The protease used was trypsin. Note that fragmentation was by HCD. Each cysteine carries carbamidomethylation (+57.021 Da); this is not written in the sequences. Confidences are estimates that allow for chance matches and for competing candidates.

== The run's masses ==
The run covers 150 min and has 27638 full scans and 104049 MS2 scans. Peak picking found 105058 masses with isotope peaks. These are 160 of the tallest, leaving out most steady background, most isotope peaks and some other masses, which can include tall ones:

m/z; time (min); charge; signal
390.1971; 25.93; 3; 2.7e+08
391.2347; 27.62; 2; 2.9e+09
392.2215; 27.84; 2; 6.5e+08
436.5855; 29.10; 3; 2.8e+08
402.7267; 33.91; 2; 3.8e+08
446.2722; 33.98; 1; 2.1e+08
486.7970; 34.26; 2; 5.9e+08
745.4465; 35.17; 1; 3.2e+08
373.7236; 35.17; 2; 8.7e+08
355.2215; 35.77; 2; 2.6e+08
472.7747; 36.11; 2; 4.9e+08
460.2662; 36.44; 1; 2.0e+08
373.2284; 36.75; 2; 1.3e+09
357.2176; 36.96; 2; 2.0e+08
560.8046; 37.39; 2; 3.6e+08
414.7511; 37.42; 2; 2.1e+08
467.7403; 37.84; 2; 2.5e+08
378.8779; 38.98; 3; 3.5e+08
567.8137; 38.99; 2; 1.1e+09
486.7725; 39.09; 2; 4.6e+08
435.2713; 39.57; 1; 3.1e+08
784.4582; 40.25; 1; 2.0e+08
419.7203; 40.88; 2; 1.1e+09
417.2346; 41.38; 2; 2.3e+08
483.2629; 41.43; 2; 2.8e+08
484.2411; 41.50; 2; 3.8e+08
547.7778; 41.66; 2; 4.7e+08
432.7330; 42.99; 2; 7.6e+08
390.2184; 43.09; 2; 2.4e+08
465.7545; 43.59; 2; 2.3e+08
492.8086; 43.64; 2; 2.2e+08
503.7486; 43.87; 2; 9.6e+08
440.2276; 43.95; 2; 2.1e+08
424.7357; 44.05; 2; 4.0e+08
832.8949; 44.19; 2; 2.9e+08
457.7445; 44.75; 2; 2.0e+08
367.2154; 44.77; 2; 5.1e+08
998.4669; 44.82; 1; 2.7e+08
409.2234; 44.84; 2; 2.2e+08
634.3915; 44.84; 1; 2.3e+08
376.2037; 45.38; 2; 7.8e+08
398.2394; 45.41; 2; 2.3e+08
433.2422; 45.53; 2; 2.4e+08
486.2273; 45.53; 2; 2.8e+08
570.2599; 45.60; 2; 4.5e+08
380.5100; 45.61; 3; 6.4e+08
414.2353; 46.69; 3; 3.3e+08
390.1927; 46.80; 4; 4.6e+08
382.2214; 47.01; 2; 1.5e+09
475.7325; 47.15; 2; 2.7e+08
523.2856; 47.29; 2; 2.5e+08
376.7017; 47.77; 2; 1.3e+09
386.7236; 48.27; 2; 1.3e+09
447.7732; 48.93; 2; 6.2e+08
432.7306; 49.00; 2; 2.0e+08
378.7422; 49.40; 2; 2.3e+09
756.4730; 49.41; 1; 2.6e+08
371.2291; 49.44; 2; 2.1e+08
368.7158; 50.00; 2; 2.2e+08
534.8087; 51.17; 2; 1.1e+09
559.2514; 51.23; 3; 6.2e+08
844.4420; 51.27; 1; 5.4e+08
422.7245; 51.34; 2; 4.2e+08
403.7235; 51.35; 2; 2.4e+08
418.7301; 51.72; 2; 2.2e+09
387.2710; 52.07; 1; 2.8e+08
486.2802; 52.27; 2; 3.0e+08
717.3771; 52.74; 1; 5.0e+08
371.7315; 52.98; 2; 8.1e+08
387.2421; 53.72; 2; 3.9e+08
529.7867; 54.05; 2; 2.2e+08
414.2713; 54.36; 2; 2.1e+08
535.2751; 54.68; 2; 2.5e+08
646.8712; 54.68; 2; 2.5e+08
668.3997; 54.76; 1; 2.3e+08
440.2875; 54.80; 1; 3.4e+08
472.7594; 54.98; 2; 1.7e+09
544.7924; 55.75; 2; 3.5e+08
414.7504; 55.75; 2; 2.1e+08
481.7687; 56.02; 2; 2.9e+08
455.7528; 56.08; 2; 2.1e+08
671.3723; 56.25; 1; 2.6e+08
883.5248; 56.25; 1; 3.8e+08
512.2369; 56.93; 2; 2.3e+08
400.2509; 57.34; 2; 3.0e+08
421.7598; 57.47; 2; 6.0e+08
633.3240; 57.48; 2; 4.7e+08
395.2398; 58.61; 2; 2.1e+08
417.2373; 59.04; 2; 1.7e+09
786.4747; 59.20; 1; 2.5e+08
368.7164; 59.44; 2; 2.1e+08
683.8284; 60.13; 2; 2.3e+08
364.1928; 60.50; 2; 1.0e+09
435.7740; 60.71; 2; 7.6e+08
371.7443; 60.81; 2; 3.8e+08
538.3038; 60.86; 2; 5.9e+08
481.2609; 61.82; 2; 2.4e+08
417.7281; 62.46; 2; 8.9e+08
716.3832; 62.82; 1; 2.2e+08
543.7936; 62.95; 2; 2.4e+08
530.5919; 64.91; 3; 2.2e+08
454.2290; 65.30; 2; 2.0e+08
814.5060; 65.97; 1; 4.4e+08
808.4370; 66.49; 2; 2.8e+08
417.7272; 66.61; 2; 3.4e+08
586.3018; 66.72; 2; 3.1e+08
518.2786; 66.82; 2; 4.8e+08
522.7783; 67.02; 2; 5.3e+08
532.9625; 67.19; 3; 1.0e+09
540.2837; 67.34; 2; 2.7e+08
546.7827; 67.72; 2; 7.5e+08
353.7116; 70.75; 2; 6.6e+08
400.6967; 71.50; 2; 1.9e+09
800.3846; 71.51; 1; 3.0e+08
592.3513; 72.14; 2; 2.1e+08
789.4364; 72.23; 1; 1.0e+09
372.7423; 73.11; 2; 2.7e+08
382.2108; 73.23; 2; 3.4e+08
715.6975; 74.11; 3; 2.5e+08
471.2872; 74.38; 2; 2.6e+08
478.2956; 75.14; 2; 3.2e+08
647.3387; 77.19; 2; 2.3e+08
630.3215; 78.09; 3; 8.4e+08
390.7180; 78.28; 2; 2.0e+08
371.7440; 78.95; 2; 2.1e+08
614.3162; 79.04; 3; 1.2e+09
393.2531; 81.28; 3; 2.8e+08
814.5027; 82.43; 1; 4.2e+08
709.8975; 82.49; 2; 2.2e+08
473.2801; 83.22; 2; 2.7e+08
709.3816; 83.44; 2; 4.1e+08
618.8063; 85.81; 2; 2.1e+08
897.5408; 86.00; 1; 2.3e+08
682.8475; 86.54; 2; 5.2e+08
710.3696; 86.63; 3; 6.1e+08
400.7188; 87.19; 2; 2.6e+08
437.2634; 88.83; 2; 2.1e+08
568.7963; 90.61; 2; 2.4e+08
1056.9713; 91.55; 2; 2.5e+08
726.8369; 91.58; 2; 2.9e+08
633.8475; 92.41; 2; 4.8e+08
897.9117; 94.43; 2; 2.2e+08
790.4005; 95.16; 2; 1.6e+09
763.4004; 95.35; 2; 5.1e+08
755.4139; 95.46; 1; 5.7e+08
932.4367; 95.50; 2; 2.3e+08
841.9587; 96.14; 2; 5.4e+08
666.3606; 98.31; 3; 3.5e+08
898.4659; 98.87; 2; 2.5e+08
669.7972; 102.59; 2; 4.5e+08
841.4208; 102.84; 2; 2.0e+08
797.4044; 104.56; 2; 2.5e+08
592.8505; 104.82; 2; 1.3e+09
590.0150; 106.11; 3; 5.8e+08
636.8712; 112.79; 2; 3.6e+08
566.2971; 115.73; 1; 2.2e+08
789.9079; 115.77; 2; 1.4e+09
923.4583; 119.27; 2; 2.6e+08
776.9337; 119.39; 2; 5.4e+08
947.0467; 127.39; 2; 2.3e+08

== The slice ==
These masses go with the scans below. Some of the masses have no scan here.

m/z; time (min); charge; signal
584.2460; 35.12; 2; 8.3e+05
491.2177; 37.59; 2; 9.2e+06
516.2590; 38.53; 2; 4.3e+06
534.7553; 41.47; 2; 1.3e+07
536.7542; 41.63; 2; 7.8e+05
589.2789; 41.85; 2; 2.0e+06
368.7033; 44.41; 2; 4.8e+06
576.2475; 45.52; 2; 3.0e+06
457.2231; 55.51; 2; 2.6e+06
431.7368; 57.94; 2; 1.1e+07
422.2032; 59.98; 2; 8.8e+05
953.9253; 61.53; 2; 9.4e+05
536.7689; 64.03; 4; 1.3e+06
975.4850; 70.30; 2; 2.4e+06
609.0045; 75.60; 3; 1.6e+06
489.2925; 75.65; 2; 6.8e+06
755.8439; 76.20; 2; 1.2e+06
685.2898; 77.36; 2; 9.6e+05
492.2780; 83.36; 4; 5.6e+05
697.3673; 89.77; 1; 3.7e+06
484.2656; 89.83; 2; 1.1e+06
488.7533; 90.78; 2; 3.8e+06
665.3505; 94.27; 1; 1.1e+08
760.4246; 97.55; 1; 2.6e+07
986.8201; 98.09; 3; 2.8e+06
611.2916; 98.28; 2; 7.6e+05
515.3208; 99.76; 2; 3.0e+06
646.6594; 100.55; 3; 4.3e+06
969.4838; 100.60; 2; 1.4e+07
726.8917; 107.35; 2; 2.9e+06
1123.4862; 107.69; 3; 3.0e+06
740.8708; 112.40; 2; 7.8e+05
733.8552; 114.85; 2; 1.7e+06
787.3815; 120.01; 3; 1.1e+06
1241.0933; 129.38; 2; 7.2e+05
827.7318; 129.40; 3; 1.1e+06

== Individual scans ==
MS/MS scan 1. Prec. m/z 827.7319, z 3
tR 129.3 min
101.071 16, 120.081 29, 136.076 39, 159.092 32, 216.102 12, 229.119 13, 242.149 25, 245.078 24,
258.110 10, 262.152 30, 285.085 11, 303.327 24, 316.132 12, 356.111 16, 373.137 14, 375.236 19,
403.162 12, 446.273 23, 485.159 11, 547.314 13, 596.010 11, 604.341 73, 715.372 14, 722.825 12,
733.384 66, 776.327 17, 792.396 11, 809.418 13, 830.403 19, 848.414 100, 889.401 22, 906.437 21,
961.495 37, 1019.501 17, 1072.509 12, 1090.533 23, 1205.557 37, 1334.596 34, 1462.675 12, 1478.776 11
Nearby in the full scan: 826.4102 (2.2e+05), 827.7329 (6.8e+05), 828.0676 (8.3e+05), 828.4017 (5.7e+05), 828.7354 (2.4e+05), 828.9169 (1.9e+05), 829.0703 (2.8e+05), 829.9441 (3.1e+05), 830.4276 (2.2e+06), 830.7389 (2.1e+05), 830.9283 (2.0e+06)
Match: WESYLNLLQEDELDEGTALSR
Certainty: confident, 99%
Ions assigned: 848.414 -> y8 | 604.341 -> y6 | 733.384 -> y7 | 136.076 -> imm(Y) | 1205.557 -> y11 | 961.495 -> y9 | 1334.596 -> y12 | 159.092 -> imm(W) | 262.152 -> y2 | 242.149 -> internal-LQ | 245.078 -> internal-ED | 446.273 -> y4 | 1090.533 -> y10 | 889.401 -> b7-NH3 | 906.437 -> b7 | 375.236 -> y3 | 830.403 -> y8-H2O | 776.327 -> b6-NH3 | 101.071 -> imm(Q) | 373.137 -> internal-QED | 715.372 -> y7-H2O | 547.314 -> y5 | 229.119 -> internal-LD | 722.825 -> y13-H2O(2+) | 316.132 -> b2 | 1462.675 -> y13 | 403.162 -> b3 | 258.110 -> internal-QE

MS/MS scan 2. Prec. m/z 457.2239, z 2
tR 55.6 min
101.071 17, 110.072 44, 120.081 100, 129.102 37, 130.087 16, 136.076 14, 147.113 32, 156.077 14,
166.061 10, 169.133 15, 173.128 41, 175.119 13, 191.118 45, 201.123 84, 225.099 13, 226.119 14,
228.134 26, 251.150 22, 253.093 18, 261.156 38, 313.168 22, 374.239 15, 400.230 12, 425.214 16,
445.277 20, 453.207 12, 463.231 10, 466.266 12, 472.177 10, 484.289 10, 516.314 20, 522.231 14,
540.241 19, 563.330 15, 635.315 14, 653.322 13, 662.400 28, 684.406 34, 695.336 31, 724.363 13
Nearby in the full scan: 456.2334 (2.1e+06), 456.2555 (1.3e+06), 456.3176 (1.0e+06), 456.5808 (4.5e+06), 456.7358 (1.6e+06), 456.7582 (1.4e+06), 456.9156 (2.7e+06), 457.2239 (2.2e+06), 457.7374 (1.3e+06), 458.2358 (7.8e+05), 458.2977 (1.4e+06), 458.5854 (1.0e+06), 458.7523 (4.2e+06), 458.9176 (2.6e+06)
Match: M[+15.9949]SYAANLK
Certainty: likely, 75%
Lower-ranked matches: something else, unlikely, 25%
Ions assigned: 129.102 -> y1-H2O | 147.113 -> y1 | 516.314 -> y5 | 445.277 -> y4 | 130.087 -> y1-NH3 | 374.239 -> y3 | 136.076 -> imm(Y)

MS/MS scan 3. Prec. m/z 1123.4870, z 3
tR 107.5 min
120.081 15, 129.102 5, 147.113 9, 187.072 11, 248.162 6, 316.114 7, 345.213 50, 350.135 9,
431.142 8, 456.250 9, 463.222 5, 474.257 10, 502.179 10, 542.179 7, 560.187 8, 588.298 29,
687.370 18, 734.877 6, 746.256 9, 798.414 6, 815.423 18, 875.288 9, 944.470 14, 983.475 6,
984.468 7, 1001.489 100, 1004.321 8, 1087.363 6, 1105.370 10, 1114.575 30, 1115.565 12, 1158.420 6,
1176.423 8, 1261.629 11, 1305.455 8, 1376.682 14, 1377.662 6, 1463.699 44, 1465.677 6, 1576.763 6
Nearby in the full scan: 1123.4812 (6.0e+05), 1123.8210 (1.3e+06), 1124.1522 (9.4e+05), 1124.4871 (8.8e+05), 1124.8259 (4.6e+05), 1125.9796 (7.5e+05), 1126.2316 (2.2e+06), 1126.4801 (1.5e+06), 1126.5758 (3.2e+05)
Match: GEEDADEEETAEGQTNSISDFLGEQVNEPTK
Certainty: confident, 99%
Ions assigned: 1001.489 -> y9 | 345.213 -> y3 | 1463.699 -> y13 | 1114.575 -> y10 | 588.298 -> y5 | 687.370 -> y6 | 815.423 -> y7 | 120.081 -> imm(F) | 944.470 -> y8 | 1376.682 -> y12 | 187.072 -> b2 | 1261.629 -> y11 | 474.257 -> y4 | 502.179 -> b5 | 1105.370 -> b10 | 456.250 -> y4-H2O | 147.113 -> y1 | 350.135 -> internal-SDF | 875.288 -> b8 | 746.256 -> b7 | 1004.321 -> b9 | 1176.423 -> b11 | 431.142 -> b4 | 1305.455 -> b12 | 316.114 -> b3 | 984.468 -> y9-NH3 | 248.162 -> y2 | 1158.420 -> b11-H2O | 798.414 -> y7-NH3 | 1087.363 -> b10-H2O | 1576.763 -> y14 | 983.475 -> y9-H2O | 129.102 -> y1-H2O | 463.222 -> internal-ISDF

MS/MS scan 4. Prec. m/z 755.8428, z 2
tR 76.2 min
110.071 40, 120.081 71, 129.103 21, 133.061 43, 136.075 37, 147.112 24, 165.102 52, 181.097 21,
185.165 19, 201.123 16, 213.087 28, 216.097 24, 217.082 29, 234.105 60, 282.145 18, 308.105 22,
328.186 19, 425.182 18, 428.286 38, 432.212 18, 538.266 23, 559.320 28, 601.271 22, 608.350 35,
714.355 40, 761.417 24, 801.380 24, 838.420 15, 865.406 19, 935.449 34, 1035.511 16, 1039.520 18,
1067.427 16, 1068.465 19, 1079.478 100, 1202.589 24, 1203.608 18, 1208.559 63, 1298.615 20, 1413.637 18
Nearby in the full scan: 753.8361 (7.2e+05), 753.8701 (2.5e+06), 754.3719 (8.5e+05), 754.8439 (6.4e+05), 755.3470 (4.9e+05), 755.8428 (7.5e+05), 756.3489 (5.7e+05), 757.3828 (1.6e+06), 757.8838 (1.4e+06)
Match: NFTTHLSYDPTTN
Certainty: confident, 99%
Ions assigned: 1079.478 -> b9 | 120.081 -> imm(F) | 234.105 -> y2 | 133.061 -> y1 | 110.071 -> imm(H) | 714.355 -> b6 | 136.075 -> imm(Y) | 217.082 -> y2-NH3 | 213.087 -> internal-DP | 801.380 -> b7 | 216.097 -> y2-H2O | 601.271 -> b5 | 432.212 -> y4 | 201.123 -> internal-LS

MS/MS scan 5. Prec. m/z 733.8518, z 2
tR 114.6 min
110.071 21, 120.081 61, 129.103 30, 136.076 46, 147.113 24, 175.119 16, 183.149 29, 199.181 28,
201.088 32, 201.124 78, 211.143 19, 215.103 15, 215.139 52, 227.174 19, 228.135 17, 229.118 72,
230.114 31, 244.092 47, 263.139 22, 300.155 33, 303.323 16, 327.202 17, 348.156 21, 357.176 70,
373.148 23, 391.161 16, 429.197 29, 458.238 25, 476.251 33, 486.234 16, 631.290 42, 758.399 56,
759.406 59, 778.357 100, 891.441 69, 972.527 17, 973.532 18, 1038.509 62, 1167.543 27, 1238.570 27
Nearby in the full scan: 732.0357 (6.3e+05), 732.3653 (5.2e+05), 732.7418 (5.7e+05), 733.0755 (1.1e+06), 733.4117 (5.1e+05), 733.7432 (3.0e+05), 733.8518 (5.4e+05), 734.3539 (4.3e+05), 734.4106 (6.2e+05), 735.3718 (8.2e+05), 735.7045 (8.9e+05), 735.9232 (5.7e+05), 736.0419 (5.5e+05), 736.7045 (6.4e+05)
Match: DIAEFLFNNNNR
Certainty: confident, 99%
Ions assigned: 778.357 -> y6 | 201.124 -> a2 | 229.118 -> b2 | 891.441 -> y7 | 1038.509 -> y8 | 120.081 -> imm(F) | 631.290 -> y5 | 300.155 -> b3 | 201.088 -> internal-AE | 429.197 -> b4 | 1167.543 -> y9 | 348.156 -> internal-AEF | 175.119 -> y1

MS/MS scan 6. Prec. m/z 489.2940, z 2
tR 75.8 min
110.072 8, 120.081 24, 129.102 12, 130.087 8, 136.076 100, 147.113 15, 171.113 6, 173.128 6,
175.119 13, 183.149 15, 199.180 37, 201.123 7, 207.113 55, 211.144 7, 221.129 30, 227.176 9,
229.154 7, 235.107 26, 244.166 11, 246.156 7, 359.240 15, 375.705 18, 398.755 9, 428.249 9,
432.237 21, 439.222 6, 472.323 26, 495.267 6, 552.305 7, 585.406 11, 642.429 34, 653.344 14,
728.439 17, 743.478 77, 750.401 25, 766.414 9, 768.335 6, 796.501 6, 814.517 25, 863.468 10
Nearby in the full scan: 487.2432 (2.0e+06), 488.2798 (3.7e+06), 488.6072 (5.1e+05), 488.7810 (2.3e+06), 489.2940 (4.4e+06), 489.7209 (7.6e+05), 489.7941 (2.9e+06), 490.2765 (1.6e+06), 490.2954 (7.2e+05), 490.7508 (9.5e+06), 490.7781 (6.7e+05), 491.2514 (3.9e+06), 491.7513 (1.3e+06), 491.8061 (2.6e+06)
Match: YATGLLIAR
Certainty: confident, 99%
Ions assigned: 136.076 -> imm(Y) | 743.478 -> y7 | 207.113 -> a2 | 199.180 -> internal-LL-CO | 642.429 -> y6 | 472.323 -> y4 | 235.107 -> b2 | 814.517 -> y8 | 359.240 -> y3 | 175.119 -> y1 | 585.406 -> y5 | 227.176 -> internal-LL | 398.755 -> y8-H2O(2+) | 246.156 -> y2 | 796.501 -> y8-H2O | 171.113 -> internal-GL

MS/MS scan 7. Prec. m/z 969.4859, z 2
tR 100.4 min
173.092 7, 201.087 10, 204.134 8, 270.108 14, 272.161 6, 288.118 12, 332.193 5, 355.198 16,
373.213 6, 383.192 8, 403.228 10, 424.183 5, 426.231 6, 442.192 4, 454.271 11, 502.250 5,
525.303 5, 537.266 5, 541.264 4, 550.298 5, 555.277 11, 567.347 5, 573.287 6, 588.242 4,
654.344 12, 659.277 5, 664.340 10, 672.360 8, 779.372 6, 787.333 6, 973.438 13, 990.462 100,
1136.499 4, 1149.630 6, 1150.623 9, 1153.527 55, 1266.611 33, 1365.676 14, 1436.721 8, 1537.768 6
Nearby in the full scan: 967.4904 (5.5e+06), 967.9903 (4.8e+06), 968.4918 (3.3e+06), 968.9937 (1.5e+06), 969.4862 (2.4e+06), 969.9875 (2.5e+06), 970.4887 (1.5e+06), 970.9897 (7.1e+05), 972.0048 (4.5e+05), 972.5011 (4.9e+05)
Match: AESITAVLYPNDNFAQGK
Certainty: confident, 99%
Ions assigned: 990.462 -> y9 | 1153.527 -> y10 | 1266.611 -> y11 | 270.108 -> b3-H2O | 1365.676 -> y12 | 973.438 -> y9-NH3 | 288.118 -> b3 | 654.344 -> b7-H2O | 555.277 -> b6-H2O | 664.340 -> y6 | 201.087 -> b2 | 403.228 -> y4 | 204.134 -> y2 | 383.192 -> b4-H2O | 1436.721 -> y13 | 672.360 -> b7 | 173.092 -> a2 | 1537.768 -> y14 | 573.287 -> b6 | 272.161 -> internal-TAV | 779.372 -> y7 | 550.298 -> y5 | 332.193 -> y3 | 502.250 -> b5 | 659.277 -> internal-PNDNFA | 1136.499 -> y10-NH3 | 588.242 -> internal-PNDNF

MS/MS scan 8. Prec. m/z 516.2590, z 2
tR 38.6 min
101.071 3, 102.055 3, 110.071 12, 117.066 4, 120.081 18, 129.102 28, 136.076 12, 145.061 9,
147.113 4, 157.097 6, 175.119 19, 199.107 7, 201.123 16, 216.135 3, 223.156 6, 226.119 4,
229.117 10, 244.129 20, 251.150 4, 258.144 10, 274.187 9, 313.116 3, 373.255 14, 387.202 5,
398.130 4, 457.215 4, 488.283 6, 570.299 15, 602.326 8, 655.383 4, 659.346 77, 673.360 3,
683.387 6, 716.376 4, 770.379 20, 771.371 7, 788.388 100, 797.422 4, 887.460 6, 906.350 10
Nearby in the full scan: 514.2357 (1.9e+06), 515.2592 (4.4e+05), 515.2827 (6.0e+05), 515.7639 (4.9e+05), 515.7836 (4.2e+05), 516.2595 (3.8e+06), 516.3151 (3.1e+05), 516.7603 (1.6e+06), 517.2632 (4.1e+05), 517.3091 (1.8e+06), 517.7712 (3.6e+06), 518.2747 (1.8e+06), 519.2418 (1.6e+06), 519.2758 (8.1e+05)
Match: SGVEGNDVVR
Certainty: confident, 99%
Ions assigned: 788.388 -> y7 | 659.346 -> y6 | 129.102 -> internal-GV-CO | 244.129 -> b3 | 770.379 -> y7-H2O | 175.119 -> y1 | 201.123 -> internal-VE-CO | 373.255 -> y3 | 229.117 -> internal-VE | 145.061 -> b2 | 274.187 -> y2 | 602.326 -> y5 | 887.460 -> y8 | 488.283 -> y4 | 157.097 -> internal-GV | 117.066 -> a2 | 226.119 -> b3-H2O | 216.135 -> a3 | 102.055 -> imm(E)

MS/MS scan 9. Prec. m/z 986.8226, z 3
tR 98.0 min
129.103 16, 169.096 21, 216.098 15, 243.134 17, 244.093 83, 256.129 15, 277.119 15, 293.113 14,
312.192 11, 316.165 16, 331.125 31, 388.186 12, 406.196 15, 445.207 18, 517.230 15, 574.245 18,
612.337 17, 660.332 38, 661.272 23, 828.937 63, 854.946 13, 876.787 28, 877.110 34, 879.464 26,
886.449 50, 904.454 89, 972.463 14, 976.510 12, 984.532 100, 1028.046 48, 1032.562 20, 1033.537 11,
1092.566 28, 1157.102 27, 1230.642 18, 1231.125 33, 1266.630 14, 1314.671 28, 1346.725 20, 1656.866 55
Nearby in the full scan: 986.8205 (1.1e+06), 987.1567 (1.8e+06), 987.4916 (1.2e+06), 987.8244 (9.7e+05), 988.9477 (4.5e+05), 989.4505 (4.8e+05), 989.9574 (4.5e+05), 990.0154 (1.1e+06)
Match: NESPAFEESPLTPNVSNLKPFPSQSNK
Certainty: confident, 99%
Ions assigned: 984.532 -> y18(2+) | 904.454 -> y8 | 244.093 -> b2 | 828.937 -> y15(2+) | 1656.866 -> y15 | 886.449 -> y8-H2O | 1028.046 -> y19(2+) | 660.332 -> y6 | 331.125 -> b3 | 876.787 -> y24(3+) | 1314.671 -> y24(2+) | 1092.566 -> y20(2+) | 1157.102 -> y21(2+) | 879.464 -> y16(2+) | 169.096 -> internal-PA | 1346.725 -> y12 | 1032.562 -> y9 | 1230.642 -> y22(2+) | 445.207 -> internal-PAFE | 129.103 -> y1-H2O | 316.165 -> internal-PAF | 277.119 -> internal-FE | 256.129 -> internal-SPA | 216.098 -> a2 | 312.192 -> internal-PLT

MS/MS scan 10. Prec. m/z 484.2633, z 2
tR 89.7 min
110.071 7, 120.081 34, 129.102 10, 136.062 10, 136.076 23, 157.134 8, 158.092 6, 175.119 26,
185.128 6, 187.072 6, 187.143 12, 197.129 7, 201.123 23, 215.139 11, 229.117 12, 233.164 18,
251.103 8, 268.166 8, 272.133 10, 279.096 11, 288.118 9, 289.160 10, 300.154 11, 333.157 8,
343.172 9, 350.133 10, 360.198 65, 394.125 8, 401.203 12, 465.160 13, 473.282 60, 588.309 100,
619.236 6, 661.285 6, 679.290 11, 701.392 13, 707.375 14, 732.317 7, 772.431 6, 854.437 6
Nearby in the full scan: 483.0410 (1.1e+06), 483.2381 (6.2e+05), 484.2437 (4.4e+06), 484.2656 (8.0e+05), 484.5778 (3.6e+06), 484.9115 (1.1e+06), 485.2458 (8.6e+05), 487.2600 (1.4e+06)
Match: LFNAFLDK
Certainty: possible, 55%
Lower-ranked matches: something else, possible, 45%
Ions assigned: 120.081 -> imm(F) | 233.164 -> a2 | 707.375 -> y6 | 129.102 -> y1-H2O | 854.437 -> y7

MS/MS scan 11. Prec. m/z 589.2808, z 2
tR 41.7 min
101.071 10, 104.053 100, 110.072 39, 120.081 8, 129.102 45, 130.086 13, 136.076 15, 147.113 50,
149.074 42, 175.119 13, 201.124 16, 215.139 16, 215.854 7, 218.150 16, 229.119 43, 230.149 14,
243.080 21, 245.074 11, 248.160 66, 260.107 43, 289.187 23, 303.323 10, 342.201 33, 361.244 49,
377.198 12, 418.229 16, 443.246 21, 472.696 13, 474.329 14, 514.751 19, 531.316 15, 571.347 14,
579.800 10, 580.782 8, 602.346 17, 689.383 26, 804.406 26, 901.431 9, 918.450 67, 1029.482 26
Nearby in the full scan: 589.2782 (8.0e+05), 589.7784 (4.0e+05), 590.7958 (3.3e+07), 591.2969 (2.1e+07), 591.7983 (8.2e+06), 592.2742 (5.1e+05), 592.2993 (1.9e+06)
Match: MQNDSALEAAK
Certainty: confident, 99%
Ions assigned: 104.053 -> imm(M) | 918.450 -> y9 | 147.113 -> y1 | 129.102 -> y1-H2O | 260.107 -> b2 | 689.383 -> y7 | 1029.482 -> y10-NH3 | 804.406 -> y8 | 289.187 -> y3 | 243.080 -> b2-NH3 | 514.751 -> y10-H2O(2+) | 602.346 -> y6 | 201.124 -> y2-NH3 | 418.229 -> y4 | 218.150 -> y2 | 531.316 -> y5 | 130.086 -> y1-NH3 | 101.071 -> imm(Q) | 901.431 -> y9-NH3

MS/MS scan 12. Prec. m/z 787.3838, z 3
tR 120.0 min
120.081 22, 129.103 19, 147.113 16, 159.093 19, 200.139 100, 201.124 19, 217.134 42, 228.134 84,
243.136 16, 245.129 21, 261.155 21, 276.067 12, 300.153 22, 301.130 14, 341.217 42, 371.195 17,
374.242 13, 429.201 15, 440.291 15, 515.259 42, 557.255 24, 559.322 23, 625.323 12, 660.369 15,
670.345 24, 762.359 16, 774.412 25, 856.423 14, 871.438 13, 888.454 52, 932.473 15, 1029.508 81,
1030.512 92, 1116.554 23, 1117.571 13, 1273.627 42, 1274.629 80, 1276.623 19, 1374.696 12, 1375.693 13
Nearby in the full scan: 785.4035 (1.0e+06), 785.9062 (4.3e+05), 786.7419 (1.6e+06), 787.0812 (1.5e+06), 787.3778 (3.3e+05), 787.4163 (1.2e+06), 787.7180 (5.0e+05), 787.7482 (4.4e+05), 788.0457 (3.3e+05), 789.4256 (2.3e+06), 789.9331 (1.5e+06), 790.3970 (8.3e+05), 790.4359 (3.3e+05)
Match: ADLEQIWNLCDINNTGQLNK at M+1
Certainty: probable, 95%
Ions assigned: 1030.512 -> y17(2+) | 888.454 -> y8 | 774.412 -> y7 | 557.255 -> b5 | 670.345 -> b6 | 1116.554 -> y10 | 559.322 -> y5 | 300.153 -> b3 | 261.155 -> y2 | 129.103 -> y1-H2O | 159.093 -> imm(W) | 371.195 -> internal-LEQ | 243.136 -> y4-NH3(2+) | 147.113 -> y1 | 660.369 -> y6 | 429.201 -> b4 | 856.423 -> b7 | 871.438 -> y8-NH3 | 374.242 -> y3

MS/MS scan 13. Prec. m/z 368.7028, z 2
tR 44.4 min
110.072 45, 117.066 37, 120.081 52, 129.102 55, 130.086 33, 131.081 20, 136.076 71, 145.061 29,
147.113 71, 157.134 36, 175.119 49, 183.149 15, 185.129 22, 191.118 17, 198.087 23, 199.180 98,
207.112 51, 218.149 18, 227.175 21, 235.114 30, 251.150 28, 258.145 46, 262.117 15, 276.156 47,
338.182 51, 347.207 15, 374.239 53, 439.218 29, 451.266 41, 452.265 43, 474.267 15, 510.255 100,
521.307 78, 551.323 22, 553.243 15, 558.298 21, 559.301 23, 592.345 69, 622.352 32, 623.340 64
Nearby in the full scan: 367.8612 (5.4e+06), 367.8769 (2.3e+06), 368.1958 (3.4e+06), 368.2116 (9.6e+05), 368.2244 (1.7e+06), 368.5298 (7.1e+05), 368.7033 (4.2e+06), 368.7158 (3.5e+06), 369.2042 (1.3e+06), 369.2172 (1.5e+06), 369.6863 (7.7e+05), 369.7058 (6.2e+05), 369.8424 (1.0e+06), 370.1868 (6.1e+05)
Match: GSAFGGIK
Certainty: probable, 85%
Lower-ranked matches: something else, unlikely, 15%
Ions assigned: 521.307 -> y5 | 147.113 -> y1 | 592.345 -> y6 | 129.102 -> y1-H2O | 374.239 -> y4 | 120.081 -> imm(F) | 117.066 -> a2 | 130.086 -> y1-NH3 | 145.061 -> b2 | 198.087 -> b3-H2O | 262.117 -> internal-FGG

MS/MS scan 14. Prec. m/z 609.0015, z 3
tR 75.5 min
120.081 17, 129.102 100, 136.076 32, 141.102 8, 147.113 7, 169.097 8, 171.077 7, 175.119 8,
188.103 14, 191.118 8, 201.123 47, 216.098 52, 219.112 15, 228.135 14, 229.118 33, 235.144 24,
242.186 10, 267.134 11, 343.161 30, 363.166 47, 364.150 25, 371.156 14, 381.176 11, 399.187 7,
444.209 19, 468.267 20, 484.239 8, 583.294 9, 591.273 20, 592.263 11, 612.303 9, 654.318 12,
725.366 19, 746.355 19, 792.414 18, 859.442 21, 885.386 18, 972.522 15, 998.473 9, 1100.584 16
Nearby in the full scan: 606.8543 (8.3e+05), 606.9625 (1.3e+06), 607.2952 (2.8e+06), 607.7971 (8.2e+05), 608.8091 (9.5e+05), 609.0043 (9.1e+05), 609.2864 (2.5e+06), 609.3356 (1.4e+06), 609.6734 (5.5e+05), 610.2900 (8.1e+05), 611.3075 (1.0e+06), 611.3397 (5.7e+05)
Match: LKPASDIQILYDHGVR
Certainty: confident, 99%
Ions assigned: 136.076 -> imm(Y) | 859.442 -> y7 | 468.267 -> y4 | 444.209 -> internal-SDIQ | 746.355 -> y6 | 792.414 -> y14(2+) | 1100.584 -> y9 | 972.522 -> y8 | 371.156 -> internal-PASD | 242.186 -> b2 | 583.294 -> y5 | 612.303 -> internal-PASDIQ | 484.239 -> internal-PASDI | 175.119 -> y1

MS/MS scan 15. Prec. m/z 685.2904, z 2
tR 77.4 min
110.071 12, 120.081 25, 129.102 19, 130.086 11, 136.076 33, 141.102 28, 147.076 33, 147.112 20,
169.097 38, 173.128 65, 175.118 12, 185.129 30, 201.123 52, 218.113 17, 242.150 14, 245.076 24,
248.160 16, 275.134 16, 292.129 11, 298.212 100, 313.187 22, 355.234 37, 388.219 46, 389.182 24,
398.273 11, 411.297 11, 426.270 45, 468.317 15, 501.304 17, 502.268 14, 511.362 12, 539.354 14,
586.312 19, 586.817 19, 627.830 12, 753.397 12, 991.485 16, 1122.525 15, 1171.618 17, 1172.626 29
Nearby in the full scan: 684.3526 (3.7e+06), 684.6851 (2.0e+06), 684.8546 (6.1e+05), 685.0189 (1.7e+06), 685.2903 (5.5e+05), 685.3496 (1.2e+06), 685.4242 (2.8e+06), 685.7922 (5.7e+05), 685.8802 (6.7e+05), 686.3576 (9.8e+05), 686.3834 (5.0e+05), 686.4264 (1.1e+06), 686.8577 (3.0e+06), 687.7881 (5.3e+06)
Match: unassigned

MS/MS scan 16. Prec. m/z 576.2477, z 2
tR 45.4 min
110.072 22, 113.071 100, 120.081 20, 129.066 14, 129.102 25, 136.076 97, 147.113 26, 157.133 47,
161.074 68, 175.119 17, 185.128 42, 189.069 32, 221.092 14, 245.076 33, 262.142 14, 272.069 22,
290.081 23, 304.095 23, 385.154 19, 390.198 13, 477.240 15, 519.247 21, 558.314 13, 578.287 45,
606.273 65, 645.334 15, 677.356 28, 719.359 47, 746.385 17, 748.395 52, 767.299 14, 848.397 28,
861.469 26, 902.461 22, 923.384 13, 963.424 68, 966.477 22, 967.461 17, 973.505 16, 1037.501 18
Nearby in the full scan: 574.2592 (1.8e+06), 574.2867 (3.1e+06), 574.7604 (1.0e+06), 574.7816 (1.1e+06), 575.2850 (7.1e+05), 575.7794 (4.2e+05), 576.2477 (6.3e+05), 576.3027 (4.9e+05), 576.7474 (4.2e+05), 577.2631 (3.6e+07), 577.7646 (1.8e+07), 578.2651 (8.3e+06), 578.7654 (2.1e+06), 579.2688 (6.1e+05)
Match: GMDELSEQDK
Certainty: confident, 99%
Ions assigned: 963.424 -> y8 | 161.074 -> a2 | 606.273 -> y5 | 719.359 -> y6 | 189.069 -> b2 | 848.397 -> y7 | 147.113 -> y1 | 129.102 -> y1-H2O | 304.095 -> b3 | 519.247 -> y4 | 262.142 -> y2 | 390.198 -> y3

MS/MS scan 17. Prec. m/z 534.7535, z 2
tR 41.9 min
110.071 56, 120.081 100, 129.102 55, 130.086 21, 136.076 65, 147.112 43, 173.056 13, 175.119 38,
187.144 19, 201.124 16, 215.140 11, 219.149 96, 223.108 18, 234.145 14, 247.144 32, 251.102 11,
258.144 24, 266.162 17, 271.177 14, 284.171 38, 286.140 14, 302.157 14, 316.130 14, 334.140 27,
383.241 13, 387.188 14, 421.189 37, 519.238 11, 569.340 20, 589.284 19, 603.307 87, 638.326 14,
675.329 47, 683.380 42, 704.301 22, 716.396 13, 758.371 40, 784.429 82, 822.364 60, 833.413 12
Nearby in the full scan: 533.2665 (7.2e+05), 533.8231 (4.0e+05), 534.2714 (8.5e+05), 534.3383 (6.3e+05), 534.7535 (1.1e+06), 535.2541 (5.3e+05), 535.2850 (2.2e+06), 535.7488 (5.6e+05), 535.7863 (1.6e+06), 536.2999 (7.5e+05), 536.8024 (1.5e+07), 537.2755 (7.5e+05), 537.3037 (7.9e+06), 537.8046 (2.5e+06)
Match: FVM[+15.9949]GVNEEK
Certainty: confident, 99%
Ions assigned: 120.081 -> imm(F) | 219.149 -> a2 | 822.364 -> y7 | 129.102 -> y1-H2O | 675.329 -> y6 | 147.112 -> y1 | 758.371 -> y7-CH4SO | 247.144 -> b2 | 258.144 -> y2-H2O | 130.086 -> y1-NH3 | 387.188 -> y3-H2O | 519.238 -> y4

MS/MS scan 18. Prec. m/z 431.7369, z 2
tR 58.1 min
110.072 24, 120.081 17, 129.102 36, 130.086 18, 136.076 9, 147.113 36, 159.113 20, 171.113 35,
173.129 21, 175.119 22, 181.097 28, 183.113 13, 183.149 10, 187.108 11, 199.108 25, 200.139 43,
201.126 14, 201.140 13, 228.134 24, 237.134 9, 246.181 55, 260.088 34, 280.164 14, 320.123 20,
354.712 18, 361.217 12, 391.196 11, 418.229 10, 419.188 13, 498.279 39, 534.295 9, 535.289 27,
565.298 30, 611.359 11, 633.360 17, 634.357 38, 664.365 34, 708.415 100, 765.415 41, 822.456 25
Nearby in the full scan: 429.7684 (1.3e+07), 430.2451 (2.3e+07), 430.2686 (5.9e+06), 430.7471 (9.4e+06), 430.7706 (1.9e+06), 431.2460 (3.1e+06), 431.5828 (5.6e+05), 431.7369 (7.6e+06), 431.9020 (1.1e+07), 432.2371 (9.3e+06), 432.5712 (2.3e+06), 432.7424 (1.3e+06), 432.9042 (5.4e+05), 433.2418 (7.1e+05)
Match: PTVFGDVK
Certainty: confident, 99%
Ions assigned: 246.181 -> y2 | 765.415 -> y7 | 129.102 -> y1-H2O | 147.113 -> y1 | 171.113 -> a2 | 664.365 -> y6 | 565.298 -> y5 | 181.097 -> b2-H2O | 199.108 -> b2 | 320.123 -> internal-FGD | 130.086 -> y1-NH3 | 120.081 -> imm(F) | 280.164 -> b3-H2O | 418.229 -> y4

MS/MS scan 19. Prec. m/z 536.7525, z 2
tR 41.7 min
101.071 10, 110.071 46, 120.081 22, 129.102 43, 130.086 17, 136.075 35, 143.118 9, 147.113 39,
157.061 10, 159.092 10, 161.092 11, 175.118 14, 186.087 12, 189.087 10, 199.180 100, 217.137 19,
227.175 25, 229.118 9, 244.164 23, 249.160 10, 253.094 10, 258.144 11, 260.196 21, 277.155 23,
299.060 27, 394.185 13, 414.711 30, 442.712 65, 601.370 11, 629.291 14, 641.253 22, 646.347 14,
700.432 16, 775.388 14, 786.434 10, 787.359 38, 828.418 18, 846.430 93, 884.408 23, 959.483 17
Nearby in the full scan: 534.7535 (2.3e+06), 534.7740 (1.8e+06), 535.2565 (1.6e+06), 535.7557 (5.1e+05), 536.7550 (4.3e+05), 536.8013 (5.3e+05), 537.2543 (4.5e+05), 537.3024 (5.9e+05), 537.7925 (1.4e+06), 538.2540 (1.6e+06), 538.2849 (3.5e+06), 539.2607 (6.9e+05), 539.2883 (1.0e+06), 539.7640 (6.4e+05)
Match: TSPPEGMEPK
Certainty: probable, 90%
Ions assigned: 442.712 -> y8(2+) | 129.102 -> y1-H2O | 147.113 -> y1 | 787.359 -> y7 | 884.408 -> y8 | 244.164 -> y2 | 130.086 -> y1-NH3 | 394.185 -> y7(2+) | 258.144 -> a3 | 161.092 -> a2 | 189.087 -> b2

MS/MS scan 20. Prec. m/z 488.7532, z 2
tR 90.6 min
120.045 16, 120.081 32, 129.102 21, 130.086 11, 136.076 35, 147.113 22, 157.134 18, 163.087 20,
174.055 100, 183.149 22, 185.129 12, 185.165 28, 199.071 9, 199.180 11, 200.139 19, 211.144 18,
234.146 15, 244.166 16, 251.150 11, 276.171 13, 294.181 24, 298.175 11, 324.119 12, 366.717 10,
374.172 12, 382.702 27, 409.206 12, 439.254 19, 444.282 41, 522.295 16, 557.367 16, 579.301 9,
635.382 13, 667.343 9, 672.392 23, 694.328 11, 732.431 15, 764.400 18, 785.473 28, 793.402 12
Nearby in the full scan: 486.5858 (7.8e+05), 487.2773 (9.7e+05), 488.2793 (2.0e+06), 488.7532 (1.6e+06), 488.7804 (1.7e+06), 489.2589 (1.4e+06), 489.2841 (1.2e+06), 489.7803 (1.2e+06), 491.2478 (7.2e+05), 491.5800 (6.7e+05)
Match: EDPLLDFK
Certainty: confident, 99%
Ions assigned: 120.081 -> imm(F) | 294.181 -> y2 | 147.113 -> y1 | 129.102 -> y1-H2O | 439.254 -> internal-DPLL | 522.295 -> y4 | 732.431 -> y6 | 276.171 -> y2-H2O | 635.382 -> y5 | 324.119 -> b3-H2O | 409.206 -> y3 | 130.086 -> y1-NH3 | 366.717 -> y6(2+)

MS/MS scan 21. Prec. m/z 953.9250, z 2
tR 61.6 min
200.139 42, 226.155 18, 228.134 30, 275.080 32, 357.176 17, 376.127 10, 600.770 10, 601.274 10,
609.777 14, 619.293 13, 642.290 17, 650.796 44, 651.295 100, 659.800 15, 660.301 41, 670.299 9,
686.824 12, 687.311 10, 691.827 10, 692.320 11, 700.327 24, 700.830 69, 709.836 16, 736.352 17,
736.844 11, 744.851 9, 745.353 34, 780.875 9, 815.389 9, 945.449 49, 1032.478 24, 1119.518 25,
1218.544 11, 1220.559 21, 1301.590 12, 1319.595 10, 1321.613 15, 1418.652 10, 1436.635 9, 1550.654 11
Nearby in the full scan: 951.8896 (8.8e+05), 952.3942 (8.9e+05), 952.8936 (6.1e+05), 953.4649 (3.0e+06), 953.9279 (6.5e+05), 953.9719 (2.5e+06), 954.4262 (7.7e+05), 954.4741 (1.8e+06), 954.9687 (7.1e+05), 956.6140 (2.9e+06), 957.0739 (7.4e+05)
Match: NLENDTTSSPTQDLDEK
Certainty: confident, 99%
Ions assigned: 945.449 -> y8 | 200.139 -> a2 | 228.134 -> b2 | 1119.518 -> y10 | 1032.478 -> y9 | 1220.559 -> y11 | 357.176 -> b3 | 1321.613 -> y12 | 619.293 -> y5 | 601.274 -> y5-H2O | 670.299 -> internal-PTQDLD | 1436.635 -> y13

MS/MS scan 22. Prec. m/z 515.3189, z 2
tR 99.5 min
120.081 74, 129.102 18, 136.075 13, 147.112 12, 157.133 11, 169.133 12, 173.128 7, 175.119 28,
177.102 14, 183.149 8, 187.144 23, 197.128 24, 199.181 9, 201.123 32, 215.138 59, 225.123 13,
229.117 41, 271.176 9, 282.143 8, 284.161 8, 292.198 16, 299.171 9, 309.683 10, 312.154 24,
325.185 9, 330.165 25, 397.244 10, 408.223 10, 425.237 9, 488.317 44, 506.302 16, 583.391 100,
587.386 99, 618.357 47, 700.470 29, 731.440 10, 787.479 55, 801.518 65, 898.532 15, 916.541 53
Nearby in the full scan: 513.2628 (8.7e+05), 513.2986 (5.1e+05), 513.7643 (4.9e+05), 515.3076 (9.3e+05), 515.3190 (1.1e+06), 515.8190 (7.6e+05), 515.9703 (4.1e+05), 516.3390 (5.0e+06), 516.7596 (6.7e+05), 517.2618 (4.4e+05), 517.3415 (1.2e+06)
Match: IDTIVSILR
Certainty: confident, 99%
Ions assigned: 587.386 -> y5 | 801.518 -> y7 | 215.138 -> internal-TI | 916.541 -> y8 | 488.317 -> y4 | 229.117 -> b2 | 201.123 -> a2 | 700.470 -> y6 | 175.119 -> y1 | 330.165 -> b3 | 312.154 -> b3-H2O | 197.128 -> internal-TI-H2O | 187.144 -> internal-TI-CO | 898.532 -> y8-H2O | 271.176 -> y2-NH3 | 425.237 -> b4-H2O

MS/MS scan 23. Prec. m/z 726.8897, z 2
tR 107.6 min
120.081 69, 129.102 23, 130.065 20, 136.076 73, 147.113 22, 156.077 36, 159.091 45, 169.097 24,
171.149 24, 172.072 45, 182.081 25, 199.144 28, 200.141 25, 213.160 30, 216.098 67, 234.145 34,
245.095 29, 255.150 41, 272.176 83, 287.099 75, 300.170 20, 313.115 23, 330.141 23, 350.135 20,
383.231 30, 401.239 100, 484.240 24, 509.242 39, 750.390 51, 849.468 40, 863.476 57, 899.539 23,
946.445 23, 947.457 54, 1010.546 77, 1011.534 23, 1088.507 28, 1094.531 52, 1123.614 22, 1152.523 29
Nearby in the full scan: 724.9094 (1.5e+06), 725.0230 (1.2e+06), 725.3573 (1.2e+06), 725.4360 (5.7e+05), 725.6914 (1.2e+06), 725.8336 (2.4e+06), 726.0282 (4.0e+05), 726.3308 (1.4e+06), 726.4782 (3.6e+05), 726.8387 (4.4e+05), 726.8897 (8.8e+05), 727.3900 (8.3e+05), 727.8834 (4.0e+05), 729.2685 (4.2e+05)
Match: NTNLFITNVFNR
Certainty: probable, 90%
Ions assigned: 1010.546 -> y8 | 120.081 -> imm(F) | 216.098 -> b2 | 863.476 -> y7 | 750.390 -> y6 | 313.115 -> b3-NH3 | 330.141 -> b3 | 1123.614 -> y9

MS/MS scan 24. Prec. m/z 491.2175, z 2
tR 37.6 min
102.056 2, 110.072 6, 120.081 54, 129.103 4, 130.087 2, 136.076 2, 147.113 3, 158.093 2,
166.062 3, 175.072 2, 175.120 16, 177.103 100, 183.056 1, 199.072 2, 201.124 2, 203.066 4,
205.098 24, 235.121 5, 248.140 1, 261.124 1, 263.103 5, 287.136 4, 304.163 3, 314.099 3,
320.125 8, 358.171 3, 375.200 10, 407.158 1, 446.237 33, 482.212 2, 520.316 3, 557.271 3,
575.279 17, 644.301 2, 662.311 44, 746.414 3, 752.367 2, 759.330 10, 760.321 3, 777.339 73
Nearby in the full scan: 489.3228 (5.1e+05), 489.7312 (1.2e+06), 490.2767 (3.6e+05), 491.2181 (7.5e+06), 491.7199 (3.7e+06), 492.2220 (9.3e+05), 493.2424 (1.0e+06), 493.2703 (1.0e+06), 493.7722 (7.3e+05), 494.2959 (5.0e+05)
Match: GFDSEAAER
Certainty: confident, 99%
Ions assigned: 177.103 -> a2 | 777.339 -> y7 | 120.081 -> imm(F) | 662.311 -> y6 | 446.237 -> y4 | 205.098 -> b2 | 575.279 -> y5 | 175.120 -> y1 | 759.330 -> y7-H2O | 375.200 -> y3 | 320.125 -> b3 | 263.103 -> internal-FD | 203.066 -> internal-DS | 287.136 -> y2-NH3 | 304.163 -> y2 | 557.271 -> y5-H2O | 358.171 -> y3-NH3 | 175.072 -> internal-DS-CO | 644.301 -> y6-H2O | 158.093 -> y1-NH3 | 482.212 -> p-H2O(2+) | 102.056 -> imm(E) | 407.158 -> b4

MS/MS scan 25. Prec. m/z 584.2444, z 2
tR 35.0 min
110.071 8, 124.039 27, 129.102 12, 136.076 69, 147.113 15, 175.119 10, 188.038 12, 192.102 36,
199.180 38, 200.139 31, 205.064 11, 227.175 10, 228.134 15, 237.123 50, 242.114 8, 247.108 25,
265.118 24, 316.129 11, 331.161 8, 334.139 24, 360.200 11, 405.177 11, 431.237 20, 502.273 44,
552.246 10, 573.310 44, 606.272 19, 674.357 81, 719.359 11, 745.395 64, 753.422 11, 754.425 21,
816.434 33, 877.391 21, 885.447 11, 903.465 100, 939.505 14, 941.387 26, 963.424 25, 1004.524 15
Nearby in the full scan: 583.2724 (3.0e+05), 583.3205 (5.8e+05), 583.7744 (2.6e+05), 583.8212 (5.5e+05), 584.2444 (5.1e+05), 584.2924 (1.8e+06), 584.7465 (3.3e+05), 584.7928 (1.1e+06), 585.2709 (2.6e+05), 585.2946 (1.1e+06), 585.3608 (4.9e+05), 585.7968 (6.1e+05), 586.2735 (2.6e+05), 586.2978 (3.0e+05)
Against scan 16, this peptide measures about 15.99 Da heavier. The peaks in common include scan 16's y1, y5, y6 and y8. Moved by the same mass: scan 16's b2 to 205.064.
Match: GM[+15.9949]DELSEQDK
Certainty: likely, 80%
Lower-ranked matches: something else, unlikely, 20%
Ions assigned: 963.424 -> y8 | 606.272 -> y5 | 147.113 -> y1 | 129.102 -> y1-H2O | 719.359 -> y6 | 205.064 -> b2 | 552.246 -> p-CH4SO(2+)

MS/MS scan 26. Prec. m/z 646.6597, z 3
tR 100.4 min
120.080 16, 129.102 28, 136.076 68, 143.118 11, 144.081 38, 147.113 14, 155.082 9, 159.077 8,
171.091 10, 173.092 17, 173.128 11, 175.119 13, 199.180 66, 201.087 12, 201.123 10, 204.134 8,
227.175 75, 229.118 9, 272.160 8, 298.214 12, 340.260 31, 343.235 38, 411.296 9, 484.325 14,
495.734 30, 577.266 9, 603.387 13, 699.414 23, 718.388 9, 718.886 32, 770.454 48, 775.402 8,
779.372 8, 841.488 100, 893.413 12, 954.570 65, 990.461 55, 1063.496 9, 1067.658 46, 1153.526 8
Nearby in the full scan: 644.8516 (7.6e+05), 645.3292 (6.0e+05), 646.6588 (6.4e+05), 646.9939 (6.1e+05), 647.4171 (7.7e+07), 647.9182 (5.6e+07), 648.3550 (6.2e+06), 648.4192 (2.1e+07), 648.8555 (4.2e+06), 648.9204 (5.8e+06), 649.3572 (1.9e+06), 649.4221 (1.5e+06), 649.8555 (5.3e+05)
Same neutral mass as scan 7, in a different charge state and at about the same time. The peaks in common include scan 7's b2, y2, y7, y9 and y10.
Match: AESITAVLYPNDNFAQGK
Certainty: probable, 90%
Ions assigned: 136.076 -> imm(Y) | 990.461 -> y9 | 495.734 -> y9(2+) | 129.102 -> y1-H2O | 173.092 -> a2 | 120.080 -> imm(F) | 147.113 -> y1 | 893.413 -> y8 | 201.087 -> b2 | 577.266 -> y10(2+) | 272.160 -> internal-TAV | 1153.526 -> y10 | 779.372 -> y7 | 204.134 -> y2

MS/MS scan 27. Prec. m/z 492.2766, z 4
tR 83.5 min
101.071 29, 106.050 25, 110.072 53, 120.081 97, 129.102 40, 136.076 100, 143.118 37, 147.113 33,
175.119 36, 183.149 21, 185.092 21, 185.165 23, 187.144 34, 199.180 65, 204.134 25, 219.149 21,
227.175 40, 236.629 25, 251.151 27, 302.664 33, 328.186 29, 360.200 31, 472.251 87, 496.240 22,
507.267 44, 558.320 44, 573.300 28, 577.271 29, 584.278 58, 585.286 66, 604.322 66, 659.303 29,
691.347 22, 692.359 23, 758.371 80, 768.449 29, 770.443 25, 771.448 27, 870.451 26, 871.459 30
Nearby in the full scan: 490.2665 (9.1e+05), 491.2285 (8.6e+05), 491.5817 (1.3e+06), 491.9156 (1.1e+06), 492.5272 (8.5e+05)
Match: HLHGLPILQSPSLTPAER
Certainty: probable, 90%
Ions assigned: 472.251 -> y4 | 110.072 -> imm(H) | 558.320 -> b5 | 175.119 -> y1 | 768.449 -> b7 | 328.186 -> b6(2+) | 101.071 -> imm(Q) | 573.300 -> y5 | 251.151 -> b2 | 236.629 -> y4(2+)

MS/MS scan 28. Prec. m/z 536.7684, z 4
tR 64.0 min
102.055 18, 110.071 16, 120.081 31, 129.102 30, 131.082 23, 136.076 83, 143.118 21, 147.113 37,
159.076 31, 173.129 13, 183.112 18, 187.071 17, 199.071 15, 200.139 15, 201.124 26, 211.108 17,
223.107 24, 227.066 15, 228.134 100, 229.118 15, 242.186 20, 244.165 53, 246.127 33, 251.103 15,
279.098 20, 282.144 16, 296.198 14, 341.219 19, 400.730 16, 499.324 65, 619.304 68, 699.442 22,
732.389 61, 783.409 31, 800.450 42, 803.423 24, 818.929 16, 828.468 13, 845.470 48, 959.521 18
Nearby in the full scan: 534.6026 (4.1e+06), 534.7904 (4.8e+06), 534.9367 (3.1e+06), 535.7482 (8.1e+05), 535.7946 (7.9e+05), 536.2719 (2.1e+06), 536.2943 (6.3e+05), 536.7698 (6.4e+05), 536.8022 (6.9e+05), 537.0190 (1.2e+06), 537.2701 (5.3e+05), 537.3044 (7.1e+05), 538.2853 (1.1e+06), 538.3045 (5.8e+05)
Match: ASYDAASSSLLHKEPDEVPK
Certainty: probable, 90%
Ions assigned: 136.076 -> imm(Y) | 244.165 -> y2 | 147.113 -> y1 | 159.076 -> b2 | 783.409 -> y14(2+) | 129.102 -> y1-H2O | 131.082 -> a2 | 102.055 -> imm(E) | 110.071 -> imm(H) | 818.929 -> y15(2+)

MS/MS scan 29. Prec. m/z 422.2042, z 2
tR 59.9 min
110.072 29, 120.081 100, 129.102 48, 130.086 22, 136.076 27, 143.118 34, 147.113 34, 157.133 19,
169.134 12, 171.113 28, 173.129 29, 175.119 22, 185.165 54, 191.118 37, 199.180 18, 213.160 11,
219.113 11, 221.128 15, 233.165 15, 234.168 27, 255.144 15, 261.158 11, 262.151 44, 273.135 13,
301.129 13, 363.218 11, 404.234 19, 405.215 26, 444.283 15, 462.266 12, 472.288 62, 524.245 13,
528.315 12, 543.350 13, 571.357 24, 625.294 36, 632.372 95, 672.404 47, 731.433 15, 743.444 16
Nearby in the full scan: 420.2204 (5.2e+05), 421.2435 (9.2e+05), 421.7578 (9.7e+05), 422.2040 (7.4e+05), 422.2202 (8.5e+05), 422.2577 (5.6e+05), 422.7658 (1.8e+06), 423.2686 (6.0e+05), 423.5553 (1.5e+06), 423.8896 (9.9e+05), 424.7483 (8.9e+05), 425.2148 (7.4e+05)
Match: AFTFDSR
Certainty: probable, 95%
Ions assigned: 120.081 -> imm(F) | 262.151 -> y2 | 191.118 -> a2 | 625.294 -> y5 | 175.119 -> y1 | 524.245 -> y4 | 219.113 -> b2

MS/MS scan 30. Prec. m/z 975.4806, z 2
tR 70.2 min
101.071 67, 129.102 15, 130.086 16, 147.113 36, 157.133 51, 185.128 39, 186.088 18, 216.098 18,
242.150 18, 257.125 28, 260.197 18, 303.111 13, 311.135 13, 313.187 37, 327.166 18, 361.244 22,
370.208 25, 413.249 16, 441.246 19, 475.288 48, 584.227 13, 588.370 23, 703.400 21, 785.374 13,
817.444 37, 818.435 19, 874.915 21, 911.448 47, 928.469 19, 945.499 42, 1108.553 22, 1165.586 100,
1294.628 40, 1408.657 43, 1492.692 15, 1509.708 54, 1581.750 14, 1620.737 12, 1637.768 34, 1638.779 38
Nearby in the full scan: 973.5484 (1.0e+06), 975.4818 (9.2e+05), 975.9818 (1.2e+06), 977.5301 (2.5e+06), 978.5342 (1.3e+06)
Match: ALQGATNEGYQNDINTIK
Certainty: confident, 99%
Ions assigned: 1165.586 -> y10 | 101.071 -> imm(Q) | 1509.708 -> y13 | 157.133 -> a2 | 475.288 -> y4 | 1408.657 -> y12 | 945.499 -> y8 | 1294.628 -> y11 | 185.128 -> b2 | 1638.779 -> y15 iso1 | 817.444 -> y7 | 313.187 -> b3 | 147.113 -> y1 | 1637.768 -> y15 | 257.125 -> internal-QGA | 370.208 -> b4 | 588.370 -> y5 | 361.244 -> y3 | 1108.553 -> y9 | 703.400 -> y6 | 874.915 -> y16-NH3(2+) | 441.246 -> b5 | 928.469 -> y8-NH3 | 186.088 -> internal-QG | 260.197 -> y2 | 242.150 -> internal-LQ | 216.098 -> internal-TN | 413.249 -> a5 | 130.086 -> y1-NH3 | 1492.692 -> y13-NH3 | 129.102 -> y1-H2O | 785.374 -> b8 | 1620.737 -> y15-NH3

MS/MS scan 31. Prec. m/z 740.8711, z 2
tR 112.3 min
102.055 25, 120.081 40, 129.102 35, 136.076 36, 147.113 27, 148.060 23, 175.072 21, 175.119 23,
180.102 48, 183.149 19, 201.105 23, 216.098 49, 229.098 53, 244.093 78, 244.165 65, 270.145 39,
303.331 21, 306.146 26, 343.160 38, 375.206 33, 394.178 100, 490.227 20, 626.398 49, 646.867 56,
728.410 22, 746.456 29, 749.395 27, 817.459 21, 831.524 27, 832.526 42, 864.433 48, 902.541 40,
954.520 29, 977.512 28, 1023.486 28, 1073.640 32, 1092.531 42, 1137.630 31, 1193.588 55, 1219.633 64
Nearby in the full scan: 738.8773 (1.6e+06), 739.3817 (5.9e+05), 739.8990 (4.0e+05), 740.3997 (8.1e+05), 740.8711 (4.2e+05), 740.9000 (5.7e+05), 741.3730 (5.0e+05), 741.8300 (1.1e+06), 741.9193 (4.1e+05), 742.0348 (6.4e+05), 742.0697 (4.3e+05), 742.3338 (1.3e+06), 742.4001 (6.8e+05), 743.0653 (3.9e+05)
Match: SSLTDIDFNIMPK
Certainty: confident, 99%
Ions assigned: 244.165 -> y2 | 1193.588 -> y10 | 864.433 -> y7 | 1092.531 -> y9 | 120.081 -> imm(F) | 270.145 -> b3-H2O | 129.102 -> y1-H2O | 375.206 -> y3 | 977.512 -> y8 | 749.395 -> y6 | 147.113 -> y1 | 175.072 -> b2 | 490.227 -> internal-IDFN

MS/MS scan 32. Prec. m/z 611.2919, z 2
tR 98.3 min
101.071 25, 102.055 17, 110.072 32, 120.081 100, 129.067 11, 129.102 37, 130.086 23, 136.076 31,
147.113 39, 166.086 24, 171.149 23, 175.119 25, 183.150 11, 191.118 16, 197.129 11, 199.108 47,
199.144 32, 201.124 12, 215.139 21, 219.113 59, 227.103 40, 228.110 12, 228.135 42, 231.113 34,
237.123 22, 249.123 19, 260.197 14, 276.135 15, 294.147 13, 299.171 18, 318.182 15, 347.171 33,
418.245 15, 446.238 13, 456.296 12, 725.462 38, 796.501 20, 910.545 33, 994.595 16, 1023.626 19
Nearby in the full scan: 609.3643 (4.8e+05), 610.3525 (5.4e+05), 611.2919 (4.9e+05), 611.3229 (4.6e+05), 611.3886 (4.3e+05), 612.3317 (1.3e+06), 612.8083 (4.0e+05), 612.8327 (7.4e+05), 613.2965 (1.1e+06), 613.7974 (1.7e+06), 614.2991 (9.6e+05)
Match: unassigned

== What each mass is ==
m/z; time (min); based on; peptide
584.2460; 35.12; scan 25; GM[+15.9949]DELSEQDK (uncertain)
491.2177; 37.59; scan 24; GFDSEAAER
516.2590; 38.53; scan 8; SGVEGNDVVR
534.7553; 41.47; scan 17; FVM[+15.9949]GVNEEK
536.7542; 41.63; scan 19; TSPPEGMEPK
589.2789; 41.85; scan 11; MQNDSALEAAK
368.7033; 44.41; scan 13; GSAFGGIK
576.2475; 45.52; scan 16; GMDELSEQDK
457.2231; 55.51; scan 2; M[+15.9949]SYAANLK (uncertain)
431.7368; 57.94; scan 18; PTVFGDVK
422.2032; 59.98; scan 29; AFTFDSR
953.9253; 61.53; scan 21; NLENDTTSSPTQDLDEK
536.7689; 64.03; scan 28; ASYDAASSSLLHKEPDEVPK
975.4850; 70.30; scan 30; ALQGATNEGYQNDINTIK
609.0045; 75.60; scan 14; LKPASDIQILYDHGVR
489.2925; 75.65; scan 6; YATGLLIAR
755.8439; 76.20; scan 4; NFTTHLSYDPTTN
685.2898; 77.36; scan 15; not assigned
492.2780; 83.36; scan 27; HLHGLPILQSPSLTPAER
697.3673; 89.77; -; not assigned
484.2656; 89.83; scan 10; LFNAFLDK (uncertain)
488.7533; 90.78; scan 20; EDPLLDFK
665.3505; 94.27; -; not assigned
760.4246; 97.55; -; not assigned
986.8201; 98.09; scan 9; NESPAFEESPLTPNVSNLKPFPSQSNK
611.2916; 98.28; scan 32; not assigned
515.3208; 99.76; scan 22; IDTIVSILR
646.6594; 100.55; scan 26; AESITAVLYPNDNFAQGK
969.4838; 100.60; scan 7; AESITAVLYPNDNFAQGK
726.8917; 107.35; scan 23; NTNLFITNVFNR
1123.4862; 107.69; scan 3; GEEDADEEETAEGQTNSISDFLGEQVNEPTK
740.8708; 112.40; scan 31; SSLTDIDFNIMPK
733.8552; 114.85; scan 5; DIAEFLFNNNNR
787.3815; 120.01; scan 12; ADLEQIWNLCDINNTGQLNK at M+1
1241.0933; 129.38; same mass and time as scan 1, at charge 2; WESYLNLLQEDELDEGTALSR
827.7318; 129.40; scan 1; WESYLNLLQEDELDEGTALSR